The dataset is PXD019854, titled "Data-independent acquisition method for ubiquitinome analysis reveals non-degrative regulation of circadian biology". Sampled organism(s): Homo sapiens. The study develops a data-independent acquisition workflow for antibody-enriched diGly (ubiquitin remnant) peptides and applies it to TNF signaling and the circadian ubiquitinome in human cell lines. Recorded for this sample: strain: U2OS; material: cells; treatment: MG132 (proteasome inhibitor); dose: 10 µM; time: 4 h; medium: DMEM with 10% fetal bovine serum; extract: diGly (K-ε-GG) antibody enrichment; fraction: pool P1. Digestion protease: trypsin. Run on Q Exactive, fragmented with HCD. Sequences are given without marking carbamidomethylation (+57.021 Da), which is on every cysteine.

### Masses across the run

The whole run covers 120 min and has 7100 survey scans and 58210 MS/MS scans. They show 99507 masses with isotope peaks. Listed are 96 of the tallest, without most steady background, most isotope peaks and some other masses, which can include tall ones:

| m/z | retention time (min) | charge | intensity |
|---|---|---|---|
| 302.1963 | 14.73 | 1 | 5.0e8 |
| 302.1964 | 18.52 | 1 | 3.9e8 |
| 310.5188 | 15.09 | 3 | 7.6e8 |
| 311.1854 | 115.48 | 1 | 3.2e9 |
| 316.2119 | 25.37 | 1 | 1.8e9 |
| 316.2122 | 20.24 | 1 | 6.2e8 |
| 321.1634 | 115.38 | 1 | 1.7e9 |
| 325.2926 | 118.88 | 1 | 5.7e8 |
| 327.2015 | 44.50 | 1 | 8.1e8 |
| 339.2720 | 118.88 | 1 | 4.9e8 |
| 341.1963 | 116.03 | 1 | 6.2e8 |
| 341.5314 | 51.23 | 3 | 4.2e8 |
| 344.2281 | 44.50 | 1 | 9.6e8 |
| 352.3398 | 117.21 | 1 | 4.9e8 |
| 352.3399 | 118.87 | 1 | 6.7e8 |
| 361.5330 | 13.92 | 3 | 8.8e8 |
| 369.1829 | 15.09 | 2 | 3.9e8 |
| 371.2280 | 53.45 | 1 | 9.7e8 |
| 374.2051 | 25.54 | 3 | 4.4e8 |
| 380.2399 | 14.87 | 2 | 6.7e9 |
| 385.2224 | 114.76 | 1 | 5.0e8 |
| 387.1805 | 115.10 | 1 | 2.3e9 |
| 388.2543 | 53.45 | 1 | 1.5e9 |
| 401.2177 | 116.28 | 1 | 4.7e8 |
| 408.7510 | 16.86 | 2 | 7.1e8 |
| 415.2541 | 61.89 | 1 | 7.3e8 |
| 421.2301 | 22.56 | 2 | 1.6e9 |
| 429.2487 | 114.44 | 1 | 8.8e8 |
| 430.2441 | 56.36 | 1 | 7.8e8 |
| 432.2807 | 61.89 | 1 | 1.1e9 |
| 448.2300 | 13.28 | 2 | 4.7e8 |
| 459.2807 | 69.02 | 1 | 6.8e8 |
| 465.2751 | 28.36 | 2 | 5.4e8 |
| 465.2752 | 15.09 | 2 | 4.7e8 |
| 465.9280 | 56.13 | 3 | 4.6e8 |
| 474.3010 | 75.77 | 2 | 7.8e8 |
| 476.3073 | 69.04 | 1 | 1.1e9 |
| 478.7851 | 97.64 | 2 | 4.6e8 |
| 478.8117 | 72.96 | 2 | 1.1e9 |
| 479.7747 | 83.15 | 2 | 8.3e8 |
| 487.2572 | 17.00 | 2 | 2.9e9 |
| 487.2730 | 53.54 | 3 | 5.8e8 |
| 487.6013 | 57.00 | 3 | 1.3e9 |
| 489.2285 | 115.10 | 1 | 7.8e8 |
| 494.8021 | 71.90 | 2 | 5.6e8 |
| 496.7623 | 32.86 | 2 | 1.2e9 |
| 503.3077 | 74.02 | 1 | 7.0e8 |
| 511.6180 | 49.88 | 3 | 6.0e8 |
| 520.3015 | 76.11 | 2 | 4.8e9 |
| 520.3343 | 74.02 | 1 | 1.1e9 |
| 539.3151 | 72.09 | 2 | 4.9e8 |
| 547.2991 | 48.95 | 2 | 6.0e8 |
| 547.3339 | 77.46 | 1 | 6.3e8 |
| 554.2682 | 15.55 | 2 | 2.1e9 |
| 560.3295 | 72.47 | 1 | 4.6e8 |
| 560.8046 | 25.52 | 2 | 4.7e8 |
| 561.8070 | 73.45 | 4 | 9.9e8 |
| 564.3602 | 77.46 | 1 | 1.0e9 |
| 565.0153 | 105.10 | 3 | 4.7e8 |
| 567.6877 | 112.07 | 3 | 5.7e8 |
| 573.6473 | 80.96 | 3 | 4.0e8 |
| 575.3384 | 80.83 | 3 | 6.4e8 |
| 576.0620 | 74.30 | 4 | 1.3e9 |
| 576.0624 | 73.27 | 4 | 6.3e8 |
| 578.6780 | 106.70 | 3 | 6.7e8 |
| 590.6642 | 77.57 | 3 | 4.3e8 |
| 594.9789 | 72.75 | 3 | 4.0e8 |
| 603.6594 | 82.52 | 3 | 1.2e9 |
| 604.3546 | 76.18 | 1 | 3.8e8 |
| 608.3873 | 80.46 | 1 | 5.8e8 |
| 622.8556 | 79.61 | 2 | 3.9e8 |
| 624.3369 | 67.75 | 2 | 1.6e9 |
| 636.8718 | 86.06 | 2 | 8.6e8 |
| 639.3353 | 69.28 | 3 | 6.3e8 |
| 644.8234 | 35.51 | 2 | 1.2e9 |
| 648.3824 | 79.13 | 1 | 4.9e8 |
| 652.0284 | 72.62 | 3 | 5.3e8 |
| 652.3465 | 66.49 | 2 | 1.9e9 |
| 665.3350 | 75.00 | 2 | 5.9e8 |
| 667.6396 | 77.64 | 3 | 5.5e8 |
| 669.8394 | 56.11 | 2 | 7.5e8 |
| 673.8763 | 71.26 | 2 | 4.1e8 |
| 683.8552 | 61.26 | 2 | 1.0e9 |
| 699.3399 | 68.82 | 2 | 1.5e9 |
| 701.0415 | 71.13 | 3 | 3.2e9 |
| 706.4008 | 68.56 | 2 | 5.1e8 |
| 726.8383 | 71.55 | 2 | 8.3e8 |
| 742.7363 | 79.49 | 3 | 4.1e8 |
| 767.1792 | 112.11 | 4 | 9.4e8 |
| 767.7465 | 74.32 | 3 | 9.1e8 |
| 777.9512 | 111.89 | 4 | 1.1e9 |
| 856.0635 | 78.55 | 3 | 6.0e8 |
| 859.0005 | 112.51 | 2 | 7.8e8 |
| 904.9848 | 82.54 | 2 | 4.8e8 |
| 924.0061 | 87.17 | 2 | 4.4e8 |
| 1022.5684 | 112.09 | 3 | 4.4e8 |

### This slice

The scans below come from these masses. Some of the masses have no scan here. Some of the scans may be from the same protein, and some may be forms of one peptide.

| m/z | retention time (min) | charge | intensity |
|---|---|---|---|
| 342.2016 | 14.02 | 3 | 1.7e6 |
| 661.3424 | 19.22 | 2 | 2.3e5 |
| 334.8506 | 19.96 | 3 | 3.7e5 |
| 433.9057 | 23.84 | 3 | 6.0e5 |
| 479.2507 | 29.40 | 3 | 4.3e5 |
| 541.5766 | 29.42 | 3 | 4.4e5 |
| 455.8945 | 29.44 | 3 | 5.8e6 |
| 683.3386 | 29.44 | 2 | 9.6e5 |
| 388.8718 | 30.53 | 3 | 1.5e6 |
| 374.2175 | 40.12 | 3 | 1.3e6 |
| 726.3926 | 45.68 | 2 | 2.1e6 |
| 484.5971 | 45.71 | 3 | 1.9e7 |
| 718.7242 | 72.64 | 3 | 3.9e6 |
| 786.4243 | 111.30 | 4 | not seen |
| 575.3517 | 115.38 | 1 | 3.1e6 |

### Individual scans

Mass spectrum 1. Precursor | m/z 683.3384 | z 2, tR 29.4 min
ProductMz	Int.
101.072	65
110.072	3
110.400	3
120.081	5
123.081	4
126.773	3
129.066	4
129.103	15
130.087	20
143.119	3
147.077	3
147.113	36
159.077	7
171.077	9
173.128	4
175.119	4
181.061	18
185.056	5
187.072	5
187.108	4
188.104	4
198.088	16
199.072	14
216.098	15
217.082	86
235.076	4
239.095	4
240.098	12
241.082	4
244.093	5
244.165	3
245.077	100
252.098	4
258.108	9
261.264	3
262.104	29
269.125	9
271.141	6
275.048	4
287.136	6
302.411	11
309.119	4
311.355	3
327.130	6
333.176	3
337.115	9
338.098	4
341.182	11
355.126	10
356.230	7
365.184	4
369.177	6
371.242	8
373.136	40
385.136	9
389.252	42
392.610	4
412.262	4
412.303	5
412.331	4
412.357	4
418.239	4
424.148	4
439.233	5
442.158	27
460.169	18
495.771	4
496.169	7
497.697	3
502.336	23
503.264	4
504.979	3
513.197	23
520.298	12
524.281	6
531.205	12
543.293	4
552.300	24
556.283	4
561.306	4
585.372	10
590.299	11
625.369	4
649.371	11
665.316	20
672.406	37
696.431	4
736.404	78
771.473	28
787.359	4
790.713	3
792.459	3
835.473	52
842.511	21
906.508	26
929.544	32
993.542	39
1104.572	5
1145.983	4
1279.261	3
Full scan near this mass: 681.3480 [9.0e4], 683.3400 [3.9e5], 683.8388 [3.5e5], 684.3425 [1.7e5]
Explained peaks:
147.113 y1+
389.252 y2+
502.336 y3+
649.371 y4+
736.404 y5+
835.473 y6+
418.239 y6++
906.508 y7+
993.542 y8+
561.306 y9++
245.077 b2+
373.136 b3+
460.169 b4+
531.205 b5+
129.103 y1-H2O+
130.087 y1-NH3+
371.242 y2-H2O+
585.372 y4-CH4SO+
672.406 y5-CH4SO+
771.473 y6-CH4SO+
842.511 y7-CH4SO+
929.544 y8-CH4SO+
1104.572 y9-NH3+
552.300 y9-H2O++
355.126 b3-H2O+
442.158 b4-H2O+
513.197 b5-H2O+
217.082 a2+
159.077 int SA
187.108 int VS
188.104 int QS-CO
198.088 int QS-H2O
216.098 int QS
235.076 int SM[Oxidation]
240.098 int EQ-H2O
258.108 int EQ
269.125 int QSA-H2O
287.136 int QSA
356.230 int LK[GG]
503.264 int M[Oxidation]LK[GG]
590.299 int SM[Oxidation]LK[GG]
101.072 immonium Q
First choice: DEQSAVSM[Oxidation]LK[GG]K [very strong]
Protein: Spectrin beta chain, non-erythrocytic 1 (SPTBN1, Q01082)

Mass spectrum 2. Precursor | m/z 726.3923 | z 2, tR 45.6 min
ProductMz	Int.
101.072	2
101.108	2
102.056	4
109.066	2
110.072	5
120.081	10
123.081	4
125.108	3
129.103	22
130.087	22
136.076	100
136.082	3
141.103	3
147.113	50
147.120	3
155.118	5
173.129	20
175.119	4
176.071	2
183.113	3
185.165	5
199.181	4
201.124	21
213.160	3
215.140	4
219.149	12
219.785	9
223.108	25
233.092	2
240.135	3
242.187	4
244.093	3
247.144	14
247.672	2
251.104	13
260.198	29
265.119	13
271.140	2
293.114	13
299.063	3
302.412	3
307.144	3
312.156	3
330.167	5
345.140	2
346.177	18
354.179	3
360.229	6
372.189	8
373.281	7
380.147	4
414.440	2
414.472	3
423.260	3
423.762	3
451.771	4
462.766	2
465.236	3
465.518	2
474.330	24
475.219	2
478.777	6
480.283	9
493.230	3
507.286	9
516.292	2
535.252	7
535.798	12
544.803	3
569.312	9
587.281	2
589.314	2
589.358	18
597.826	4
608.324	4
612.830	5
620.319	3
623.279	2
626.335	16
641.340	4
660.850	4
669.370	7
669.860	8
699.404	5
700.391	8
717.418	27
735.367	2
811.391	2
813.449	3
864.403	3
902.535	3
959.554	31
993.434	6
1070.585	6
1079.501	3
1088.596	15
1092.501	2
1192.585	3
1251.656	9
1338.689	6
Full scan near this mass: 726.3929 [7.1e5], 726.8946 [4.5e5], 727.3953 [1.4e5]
Explained peaks:
147.113 y1+
260.198 y2+
373.281 y3+
474.330 y4+
589.358 y5+
717.418 y6+
959.554 y7+
480.283 y7++
1088.596 y8+
544.803 y8++
1251.656 y9+
626.335 y9++
1338.689 y10+
201.124 b2+
493.230 b4+
735.367 b5+
1079.501 b8+
1192.585 b9+
129.103 y1-H2O+
130.087 y1-NH3+
242.187 y2-H2O+
699.404 y6-H2O+
700.391 y6-NH3+
1070.585 y8-H2O+
535.798 y8-H2O++
660.850 y10-H2O++
183.113 b2-H2O+
346.177 b3-H2O+
475.219 b4-H2O+
173.129 a2+
465.236 a4+
215.140 int TL
223.108 int SY-CO
233.092 int SY-H2O
244.093 int QD
251.104 int SY
265.119 int YE-CO
293.114 int YE
312.156 int DTL-H2O
330.167 int DTL
345.140 int QDT
354.179 int EK[GG]-H2O
372.189 int EK[GG]
380.147 int SYE
535.252 int YEK[GG]
587.281 int K[GG]QDT
101.072 immonium Q
101.108 immonium K
102.056 immonium E
136.076 immonium Y
First choice: LSYEK[GG]QDTLLK [very strong]
Protein: Dolichyl-diphosphooligosaccharide--protein glycosyltransferase subunit STT3A (STT3A, P46977)

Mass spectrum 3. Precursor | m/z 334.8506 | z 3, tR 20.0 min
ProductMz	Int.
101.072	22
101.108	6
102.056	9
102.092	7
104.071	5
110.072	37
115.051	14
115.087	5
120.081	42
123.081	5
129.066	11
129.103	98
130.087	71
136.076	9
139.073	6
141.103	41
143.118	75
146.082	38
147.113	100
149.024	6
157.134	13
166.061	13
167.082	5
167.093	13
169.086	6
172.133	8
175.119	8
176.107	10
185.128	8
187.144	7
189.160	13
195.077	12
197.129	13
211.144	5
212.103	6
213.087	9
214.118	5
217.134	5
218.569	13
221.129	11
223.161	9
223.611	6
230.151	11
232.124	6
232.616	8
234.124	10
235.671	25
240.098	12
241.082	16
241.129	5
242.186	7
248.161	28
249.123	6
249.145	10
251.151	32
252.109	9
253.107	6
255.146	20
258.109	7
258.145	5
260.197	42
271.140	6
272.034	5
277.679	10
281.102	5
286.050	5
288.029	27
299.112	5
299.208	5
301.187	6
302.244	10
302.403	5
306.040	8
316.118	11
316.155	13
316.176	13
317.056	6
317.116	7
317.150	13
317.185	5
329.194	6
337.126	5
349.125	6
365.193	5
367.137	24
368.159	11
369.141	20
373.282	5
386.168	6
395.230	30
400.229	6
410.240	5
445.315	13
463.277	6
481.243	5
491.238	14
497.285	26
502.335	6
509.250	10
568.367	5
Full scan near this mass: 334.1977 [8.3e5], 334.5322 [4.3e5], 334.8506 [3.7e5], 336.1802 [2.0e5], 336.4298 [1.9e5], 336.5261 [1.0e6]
Explained peaks:
147.113 y1+
248.161 y2+
395.230 y3+
251.151 b2+
365.193 b3+
509.250 b5+
129.103 y1-H2O+
130.087 y1-NH3+
230.151 y2-H2O+
491.238 b5-H2O+
101.108 immonium K
110.072 immonium H
120.081 immonium F
First choice: IHNGSVFTK [very strong]
Protein: Lys-63-specific deubiquitinase BRCC36 (BRCC3, P46736)

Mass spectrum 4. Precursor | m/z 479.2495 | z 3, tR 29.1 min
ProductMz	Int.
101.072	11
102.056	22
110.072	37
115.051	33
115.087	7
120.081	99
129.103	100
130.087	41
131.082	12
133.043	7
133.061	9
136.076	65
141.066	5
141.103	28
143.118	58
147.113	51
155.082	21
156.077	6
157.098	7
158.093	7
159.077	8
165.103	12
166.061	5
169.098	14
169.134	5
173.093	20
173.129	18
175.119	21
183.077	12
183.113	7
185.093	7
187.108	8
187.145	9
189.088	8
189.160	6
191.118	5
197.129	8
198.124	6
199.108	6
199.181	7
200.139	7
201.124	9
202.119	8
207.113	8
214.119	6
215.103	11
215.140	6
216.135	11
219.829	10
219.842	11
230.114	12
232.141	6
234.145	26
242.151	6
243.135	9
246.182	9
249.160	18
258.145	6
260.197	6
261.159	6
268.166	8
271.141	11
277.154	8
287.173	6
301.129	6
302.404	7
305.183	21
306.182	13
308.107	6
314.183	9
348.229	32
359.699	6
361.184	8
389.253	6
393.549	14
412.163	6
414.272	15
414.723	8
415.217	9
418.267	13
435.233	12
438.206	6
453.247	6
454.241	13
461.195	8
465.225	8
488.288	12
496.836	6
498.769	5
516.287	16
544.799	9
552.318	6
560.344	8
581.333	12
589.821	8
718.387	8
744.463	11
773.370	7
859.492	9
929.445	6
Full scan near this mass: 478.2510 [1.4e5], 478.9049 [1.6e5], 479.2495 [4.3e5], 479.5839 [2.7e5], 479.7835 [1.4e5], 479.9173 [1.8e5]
Explained peaks:
147.113 y1+
234.145 y2+
305.183 y3+
418.267 y4+
581.333 y5+
718.387 y6+
359.699 y6++
544.799 y8++
129.103 y1-H2O+
130.087 y1-NH3+
216.135 y2-H2O+
287.173 y3-H2O+
201.124 y4-NH3++
414.723 y7-H2O++
415.217 y7-NH3++
183.077 b2-H2O+
102.056 a1+
173.093 a2+
101.072 immonium Q
110.072 immonium H
120.081 immonium F
136.076 immonium Y
First choice: EAFK[GG]QHYLASK [very strong]
Protein: F-box only protein 10 (FBXO10, Q9UK96)

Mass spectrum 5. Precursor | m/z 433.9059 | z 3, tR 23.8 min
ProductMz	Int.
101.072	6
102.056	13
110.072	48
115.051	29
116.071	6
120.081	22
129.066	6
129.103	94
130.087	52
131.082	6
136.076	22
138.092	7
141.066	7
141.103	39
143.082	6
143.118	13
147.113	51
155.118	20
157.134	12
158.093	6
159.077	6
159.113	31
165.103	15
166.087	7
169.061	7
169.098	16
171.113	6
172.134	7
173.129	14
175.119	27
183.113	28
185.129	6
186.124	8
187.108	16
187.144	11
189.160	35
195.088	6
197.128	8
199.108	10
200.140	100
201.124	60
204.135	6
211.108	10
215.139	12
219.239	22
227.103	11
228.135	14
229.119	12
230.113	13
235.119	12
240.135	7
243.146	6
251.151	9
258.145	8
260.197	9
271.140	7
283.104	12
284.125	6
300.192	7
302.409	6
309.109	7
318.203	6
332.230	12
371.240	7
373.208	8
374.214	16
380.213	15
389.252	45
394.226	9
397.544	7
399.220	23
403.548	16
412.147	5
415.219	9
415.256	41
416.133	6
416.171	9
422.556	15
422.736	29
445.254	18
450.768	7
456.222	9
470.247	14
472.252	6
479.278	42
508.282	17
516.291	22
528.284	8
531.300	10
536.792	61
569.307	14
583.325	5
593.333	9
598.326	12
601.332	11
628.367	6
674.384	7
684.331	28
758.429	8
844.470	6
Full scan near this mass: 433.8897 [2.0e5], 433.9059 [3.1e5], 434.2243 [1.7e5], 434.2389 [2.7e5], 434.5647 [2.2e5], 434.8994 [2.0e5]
Explained peaks:
147.113 y1+
389.252 y2+
601.332 y4+
844.470 y6+
422.736 y6++
479.278 y7++
536.792 y8++
593.333 y9++
228.135 b2+
129.103 y1-H2O+
130.087 y1-NH3+
371.240 y2-H2O+
583.325 y4-H2O+
528.284 y8-NH3++
211.108 b2-NH3+
200.140 a2+
456.222 int SRPD
472.252 int DISR
First choice: NLDISRPDK[GG]K [very strong]
Protein: Dolichyl-diphosphooligosaccharide--protein glycosyltransferase subunit STT3A (STT3A, P46977)

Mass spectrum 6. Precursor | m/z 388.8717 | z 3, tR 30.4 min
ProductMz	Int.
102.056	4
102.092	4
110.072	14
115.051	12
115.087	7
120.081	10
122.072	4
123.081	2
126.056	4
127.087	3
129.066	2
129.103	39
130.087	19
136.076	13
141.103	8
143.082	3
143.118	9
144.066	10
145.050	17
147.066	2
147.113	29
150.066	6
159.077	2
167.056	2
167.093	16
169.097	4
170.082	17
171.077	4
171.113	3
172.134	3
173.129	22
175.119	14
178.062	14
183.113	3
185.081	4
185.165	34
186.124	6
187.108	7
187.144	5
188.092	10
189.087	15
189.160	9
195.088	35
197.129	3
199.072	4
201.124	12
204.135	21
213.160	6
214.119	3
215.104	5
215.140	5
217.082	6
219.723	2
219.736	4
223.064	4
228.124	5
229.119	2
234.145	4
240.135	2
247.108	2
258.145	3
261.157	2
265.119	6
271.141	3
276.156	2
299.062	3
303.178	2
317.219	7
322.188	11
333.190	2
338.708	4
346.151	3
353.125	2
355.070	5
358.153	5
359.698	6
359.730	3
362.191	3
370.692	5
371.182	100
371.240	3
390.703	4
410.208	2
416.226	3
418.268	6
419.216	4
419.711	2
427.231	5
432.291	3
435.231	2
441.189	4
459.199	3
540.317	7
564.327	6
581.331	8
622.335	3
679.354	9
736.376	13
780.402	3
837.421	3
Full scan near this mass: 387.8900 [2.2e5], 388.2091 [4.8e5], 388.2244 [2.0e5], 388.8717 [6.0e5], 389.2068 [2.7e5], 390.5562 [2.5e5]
Explained peaks:
175.119 y1+
322.188 y2+
564.327 y3+
679.354 y4+
736.376 y5+
837.421 y6+
419.216 y6++
213.160 b2+
410.208 y6-H2O++
185.165 a2+
120.081 immonium F
First choice: LVDTGDK[GG]FR [strong]
Protein: Spectrin beta chain, non-erythrocytic 1 (SPTBN1, Q01082)
Likely also present: GHYTIGK [z=2] - y1+ 147.113, b2+ 195.088, y2+ 204.135, y3+ 317.219, b3+ 358.153, y4+ 418.268, b4+ 459.199, y5+ 581.331

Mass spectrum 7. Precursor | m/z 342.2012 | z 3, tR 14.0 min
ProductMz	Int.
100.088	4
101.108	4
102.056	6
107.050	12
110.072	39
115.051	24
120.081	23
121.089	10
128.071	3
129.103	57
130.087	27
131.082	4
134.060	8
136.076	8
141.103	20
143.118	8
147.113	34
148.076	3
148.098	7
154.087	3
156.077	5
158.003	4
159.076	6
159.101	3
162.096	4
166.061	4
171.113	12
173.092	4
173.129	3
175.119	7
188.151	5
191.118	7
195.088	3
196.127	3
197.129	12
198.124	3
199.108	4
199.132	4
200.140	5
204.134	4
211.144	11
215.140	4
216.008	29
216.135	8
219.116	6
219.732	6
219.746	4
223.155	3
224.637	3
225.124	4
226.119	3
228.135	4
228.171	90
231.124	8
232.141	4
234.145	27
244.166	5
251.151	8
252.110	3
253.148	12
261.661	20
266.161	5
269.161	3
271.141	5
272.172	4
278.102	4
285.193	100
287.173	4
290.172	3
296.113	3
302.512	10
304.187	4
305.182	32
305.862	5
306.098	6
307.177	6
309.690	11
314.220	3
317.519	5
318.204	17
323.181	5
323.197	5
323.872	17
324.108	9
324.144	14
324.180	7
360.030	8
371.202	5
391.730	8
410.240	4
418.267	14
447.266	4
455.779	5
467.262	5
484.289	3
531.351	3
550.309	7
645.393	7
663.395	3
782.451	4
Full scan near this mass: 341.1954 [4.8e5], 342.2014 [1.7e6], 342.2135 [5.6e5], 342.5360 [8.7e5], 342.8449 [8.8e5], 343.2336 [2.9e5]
Explained peaks:
147.113 y1+
234.145 y2+
305.182 y3+
418.267 y4+
531.351 y5+
645.393 y6+
323.197 y6++
782.451 y7+
391.730 y7++
129.103 y1-H2O+
130.087 y1-NH3+
216.135 y2-H2O+
287.173 y3-H2O+
101.108 immonium K
110.072 immonium H
First choice: K[GG]HNLLASK [very strong]
Protein: Spectrin beta chain, non-erythrocytic 1 (SPTBN1, Q01082)

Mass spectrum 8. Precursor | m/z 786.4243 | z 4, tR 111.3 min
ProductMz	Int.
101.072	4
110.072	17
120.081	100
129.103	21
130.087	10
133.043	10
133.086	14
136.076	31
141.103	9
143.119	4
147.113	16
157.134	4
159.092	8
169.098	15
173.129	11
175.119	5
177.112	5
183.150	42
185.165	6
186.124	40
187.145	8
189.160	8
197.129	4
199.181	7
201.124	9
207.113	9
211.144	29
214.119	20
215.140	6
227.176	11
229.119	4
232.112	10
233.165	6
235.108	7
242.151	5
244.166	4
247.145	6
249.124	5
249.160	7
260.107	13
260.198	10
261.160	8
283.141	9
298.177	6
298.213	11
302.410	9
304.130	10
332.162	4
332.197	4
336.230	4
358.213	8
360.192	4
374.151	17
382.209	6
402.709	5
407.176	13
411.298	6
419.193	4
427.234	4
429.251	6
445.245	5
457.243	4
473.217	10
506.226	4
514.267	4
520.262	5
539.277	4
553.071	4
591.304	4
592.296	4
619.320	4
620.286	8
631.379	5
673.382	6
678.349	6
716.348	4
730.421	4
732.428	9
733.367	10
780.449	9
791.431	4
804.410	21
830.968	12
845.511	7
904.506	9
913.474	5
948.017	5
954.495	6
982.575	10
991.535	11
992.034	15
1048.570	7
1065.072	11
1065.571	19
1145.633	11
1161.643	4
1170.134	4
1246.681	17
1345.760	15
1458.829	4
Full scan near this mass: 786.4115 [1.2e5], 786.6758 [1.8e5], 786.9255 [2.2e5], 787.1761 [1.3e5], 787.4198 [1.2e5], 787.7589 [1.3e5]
Explained peaks:
147.113 y1+
260.198 y2+
631.379 y4+
732.428 y5+
845.511 y6+
982.575 y7+
1145.633 y8+
1246.681 y9+
1345.760 y10+
673.382 y10++
1458.829 y11+
780.449 y12++
830.968 y13++
904.506 y14++
948.017 y15++
991.535 y16++
1065.072 y17++
1170.134 y19++
214.119 b2+
374.151 b3+
473.217 b4+
620.286 b5+
733.367 b6+
804.410 b7+
129.103 y1-H2O+
130.087 y1-NH3+
716.348 b6-NH3+
186.124 a2+
592.296 a5+
141.103 int AP-CO
169.098 int AP
173.129 int VT-CO
183.150 int PL-CO
187.145 int TI-CO
197.129 int TI-H2O
201.124 int VT
207.113 int FS-CO
211.144 int PL
215.140 int TI
232.112 int VC-CO
233.165 int FL-CO
235.108 int FS
247.145 int VF
249.124 int FT
260.107 int VC
261.160 int FL
332.197 int FLA
358.213 int PLF
407.176 int CVF
429.251 int FLAP
445.245 int PLFS
520.262 int CVFL
110.072 immonium H
120.081 immonium F
133.043 immonium C(cam)
136.076 immonium Y
992.034 y16++ isotope
1065.571 y17++ isotope
First choice: NVCVFLAPLFSSFTTIVTYHLTK[GG]ELK [very strong]
Protein: Dolichyl-diphosphooligosaccharide--protein glycosyltransferase subunit STT3A (STT3A, P46977)

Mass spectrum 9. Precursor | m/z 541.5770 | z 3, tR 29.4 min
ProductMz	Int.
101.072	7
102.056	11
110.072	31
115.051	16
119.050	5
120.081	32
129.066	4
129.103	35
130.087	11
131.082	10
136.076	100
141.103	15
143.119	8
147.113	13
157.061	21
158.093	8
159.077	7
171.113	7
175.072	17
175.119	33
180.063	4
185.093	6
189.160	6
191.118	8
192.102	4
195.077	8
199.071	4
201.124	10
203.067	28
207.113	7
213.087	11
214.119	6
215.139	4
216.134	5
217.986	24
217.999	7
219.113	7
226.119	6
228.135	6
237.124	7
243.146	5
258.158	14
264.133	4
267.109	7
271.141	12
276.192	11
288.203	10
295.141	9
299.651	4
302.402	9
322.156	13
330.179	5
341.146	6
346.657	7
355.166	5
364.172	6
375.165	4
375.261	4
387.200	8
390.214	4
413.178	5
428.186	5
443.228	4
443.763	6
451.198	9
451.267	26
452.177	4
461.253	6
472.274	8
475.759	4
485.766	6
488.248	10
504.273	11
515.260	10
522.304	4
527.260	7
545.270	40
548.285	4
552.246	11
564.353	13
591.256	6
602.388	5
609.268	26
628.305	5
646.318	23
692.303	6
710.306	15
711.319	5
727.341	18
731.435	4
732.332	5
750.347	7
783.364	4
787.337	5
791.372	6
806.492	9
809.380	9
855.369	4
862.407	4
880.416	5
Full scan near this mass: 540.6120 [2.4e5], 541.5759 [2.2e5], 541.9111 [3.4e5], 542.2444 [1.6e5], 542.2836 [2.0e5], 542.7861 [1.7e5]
Explained peaks:
175.119 y1+
322.156 y2+
451.198 y3+
552.246 y4+
609.268 y5+
203.067 b2+
750.347 b6+
158.093 y1-NH3+
258.158 y2-CH4SO+
387.200 y3-CH4SO+
488.248 y4-CH4SO+
545.270 y5-CH4SO+
591.256 y5-H2O+
646.318 y6-CH4SO+
692.303 y6-H2O+
346.657 y6-H2O++
809.380 y7-CH4SO+
855.369 y7-H2O+
428.186 y7-H2O++
880.416 y8-CH4SO+
732.332 b6-H2O+
175.072 a2+
461.253 int K[GG]FA
548.285 int SK[GG]FA
102.056 immonium E
120.081 immonium F
136.076 immonium Y
First choice: SDSK[GG]FAYTGTEM[Oxidation]R [very strong]
Protein: Lys-63-specific deubiquitinase BRCC36 (BRCC3, P46736)

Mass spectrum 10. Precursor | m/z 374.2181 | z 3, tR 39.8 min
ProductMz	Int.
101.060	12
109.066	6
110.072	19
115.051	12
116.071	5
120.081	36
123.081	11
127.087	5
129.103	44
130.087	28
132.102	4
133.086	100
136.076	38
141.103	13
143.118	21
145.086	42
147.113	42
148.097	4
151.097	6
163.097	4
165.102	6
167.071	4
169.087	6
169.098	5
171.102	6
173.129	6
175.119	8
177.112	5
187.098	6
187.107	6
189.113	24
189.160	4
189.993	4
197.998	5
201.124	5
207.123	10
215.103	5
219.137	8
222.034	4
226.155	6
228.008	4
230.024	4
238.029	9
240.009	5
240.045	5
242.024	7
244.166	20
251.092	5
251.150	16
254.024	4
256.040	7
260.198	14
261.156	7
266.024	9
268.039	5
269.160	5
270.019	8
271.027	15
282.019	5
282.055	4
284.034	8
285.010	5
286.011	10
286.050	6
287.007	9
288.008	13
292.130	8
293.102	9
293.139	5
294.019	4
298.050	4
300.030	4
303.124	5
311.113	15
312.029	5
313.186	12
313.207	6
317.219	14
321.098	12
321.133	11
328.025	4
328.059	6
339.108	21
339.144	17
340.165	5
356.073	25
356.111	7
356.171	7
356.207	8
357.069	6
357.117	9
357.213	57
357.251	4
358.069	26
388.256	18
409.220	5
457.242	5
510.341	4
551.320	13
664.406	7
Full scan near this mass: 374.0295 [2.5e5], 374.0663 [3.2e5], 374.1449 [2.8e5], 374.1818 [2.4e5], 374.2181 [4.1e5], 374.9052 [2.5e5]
Explained peaks:
147.113 y1+
260.198 y2+
317.219 y3+
388.256 y4+
551.320 y5+
664.406 y6+
215.103 b2+
457.242 b3+
129.103 y1-H2O+
130.087 y1-NH3+
187.107 a2+
136.076 immonium Y
First choice: VDK[GG]LYAGLK [very strong]
Protein: Spectrin beta chain, non-erythrocytic 1 (SPTBN1, Q01082) (or a close relative)

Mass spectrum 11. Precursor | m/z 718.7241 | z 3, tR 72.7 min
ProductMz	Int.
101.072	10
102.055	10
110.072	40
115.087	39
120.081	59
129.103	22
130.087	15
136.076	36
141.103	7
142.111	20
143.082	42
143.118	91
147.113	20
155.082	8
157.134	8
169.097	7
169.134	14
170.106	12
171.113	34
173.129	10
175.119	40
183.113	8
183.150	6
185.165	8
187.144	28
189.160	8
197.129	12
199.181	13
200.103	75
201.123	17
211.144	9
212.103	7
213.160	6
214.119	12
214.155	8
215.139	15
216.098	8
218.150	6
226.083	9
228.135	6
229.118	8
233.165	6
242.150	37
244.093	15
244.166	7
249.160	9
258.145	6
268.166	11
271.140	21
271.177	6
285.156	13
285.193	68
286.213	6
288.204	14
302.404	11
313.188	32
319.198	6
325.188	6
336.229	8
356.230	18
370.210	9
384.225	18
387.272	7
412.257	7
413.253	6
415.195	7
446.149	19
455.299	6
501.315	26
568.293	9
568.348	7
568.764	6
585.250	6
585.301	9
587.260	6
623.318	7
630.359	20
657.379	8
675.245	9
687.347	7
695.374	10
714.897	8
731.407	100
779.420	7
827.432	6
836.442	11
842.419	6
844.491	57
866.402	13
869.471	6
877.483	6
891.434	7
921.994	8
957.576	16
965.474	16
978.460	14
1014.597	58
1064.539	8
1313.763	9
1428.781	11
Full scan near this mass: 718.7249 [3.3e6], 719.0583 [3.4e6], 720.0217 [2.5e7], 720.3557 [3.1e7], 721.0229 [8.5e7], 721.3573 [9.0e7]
Explained peaks:
175.119 y1+
288.204 y2+
387.272 y3+
501.315 y4+
630.359 y5+
731.407 y6+
844.491 y7+
957.576 y8+
1014.597 y9+
1313.763 y11+
657.379 y11++
1428.781 y12+
714.897 y12++
779.420 y13++
836.442 y14++
143.082 b2+
200.103 b3+
313.188 b4+
384.225 b5+
827.432 b16++
271.177 y2-NH3+
115.087 a2+
285.193 a4+
356.230 a5+
242.150 int AGI
285.156 int AVN
413.253 int K[GG]GL
415.195 int N[Deamidated]GK[GG]
102.055 immonium E
First choice: AAGIAVNEN[Deamidated]GK[GG]GLITENVIR [strong]
Protein: F-box only protein 10 (FBXO10, Q9UK96)

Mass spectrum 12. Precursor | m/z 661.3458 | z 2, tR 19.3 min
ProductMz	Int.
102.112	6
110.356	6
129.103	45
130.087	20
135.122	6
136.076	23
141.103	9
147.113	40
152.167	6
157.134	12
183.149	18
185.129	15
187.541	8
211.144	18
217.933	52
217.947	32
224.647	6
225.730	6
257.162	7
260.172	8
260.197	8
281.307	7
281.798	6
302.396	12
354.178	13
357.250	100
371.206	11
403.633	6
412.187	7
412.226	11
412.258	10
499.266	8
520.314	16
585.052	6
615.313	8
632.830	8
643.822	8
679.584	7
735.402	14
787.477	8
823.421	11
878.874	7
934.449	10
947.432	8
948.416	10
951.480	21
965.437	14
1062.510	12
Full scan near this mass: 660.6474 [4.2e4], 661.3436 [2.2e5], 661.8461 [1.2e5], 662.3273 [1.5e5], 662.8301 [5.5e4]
Explained peaks:
147.113 y1+
260.197 y2+
357.250 y3+
520.314 y4+
823.421 y7+
951.480 y8+
371.206 b2+
499.266 b3+
965.437 b7+
129.103 y1-H2O+
130.087 y1-NH3+
934.449 y8-NH3+
1062.510 y9-NH3+
354.178 b2-NH3+
947.432 b7-H2O+
948.416 b7-NH3+
183.149 int PI-CO
211.144 int PI
136.076 immonium Y
First choice: K[GG]QQDSTYPIK [strong]
Protein: Dolichyl-diphosphooligosaccharide--protein glycosyltransferase subunit STT3A (STT3A, P46977)

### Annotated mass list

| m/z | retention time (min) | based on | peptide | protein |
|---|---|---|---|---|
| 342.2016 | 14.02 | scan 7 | K[GG]HNLLASK | SPTBN1 |
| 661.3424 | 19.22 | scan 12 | K[GG]QQDSTYPIK | STT3A |
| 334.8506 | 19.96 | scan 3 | IHNGSVFTK | BRCC3 |
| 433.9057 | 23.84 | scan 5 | NLDISRPDK[GG]K | STT3A |
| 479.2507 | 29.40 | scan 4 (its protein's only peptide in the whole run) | EAFK[GG]QHYLASK | FBXO10 (rests on one peptide) |
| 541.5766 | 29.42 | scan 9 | SDSK[GG]FAYTGTEM[Oxidation]R | BRCC3 |
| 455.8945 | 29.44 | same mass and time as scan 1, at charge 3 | DEQSAVSM[Oxidation]LK[GG]K | SPTBN1 |
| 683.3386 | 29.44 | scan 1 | DEQSAVSM[Oxidation]LK[GG]K | SPTBN1 |
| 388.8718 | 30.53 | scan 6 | LVDTGDK[GG]FR | SPTBN1 |
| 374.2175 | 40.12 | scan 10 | VDK[GG]LYAGLK | SPTBN1 (or a close relative) |
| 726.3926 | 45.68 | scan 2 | LSYEK[GG]QDTLLK | STT3A |
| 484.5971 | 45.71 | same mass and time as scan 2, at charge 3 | LSYEK[GG]QDTLLK | STT3A |
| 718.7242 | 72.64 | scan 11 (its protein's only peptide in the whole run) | AAGIAVNEN[Deamidated]GK[GG]GLITENVIR | FBXO10 (rests on one peptide) |
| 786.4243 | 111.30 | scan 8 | NVCVFLAPLFSSFTTIVTYHLTK[GG]ELK | STT3A |
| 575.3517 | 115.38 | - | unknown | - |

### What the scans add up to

- Scans 1, 6, 7 and 10: 4 peptides of Spectrin beta chain, non-erythrocytic 1 (SPTBN1, Q01082). These scans cover residues 1478-1485, 1623-1633, 1676-1684 and 1907-1915 of its 2364 residues. 1 of the peptides could also come from a close relative.
- Scans 2, 5, 8 and 12: 4 peptides of Dolichyl-diphosphooligosaccharide--protein glycosyltransferase subunit STT3A (STT3A, P46977). These scans cover residues 9-19, 114-139, 432-441 and 444-453 of its 705 residues.
- Scans 3 and 9: 2 peptides of Lys-63-specific deubiquitinase BRCC36 (BRCC3, P46736). These scans cover residues 48-60 and 262-270 of its 316 residues.
- Scans 4 and 11: 2 peptides of F-box only protein 10 (FBXO10, Q9UK96). These scans cover residues 73-83 and 578-597 of its 956 residues.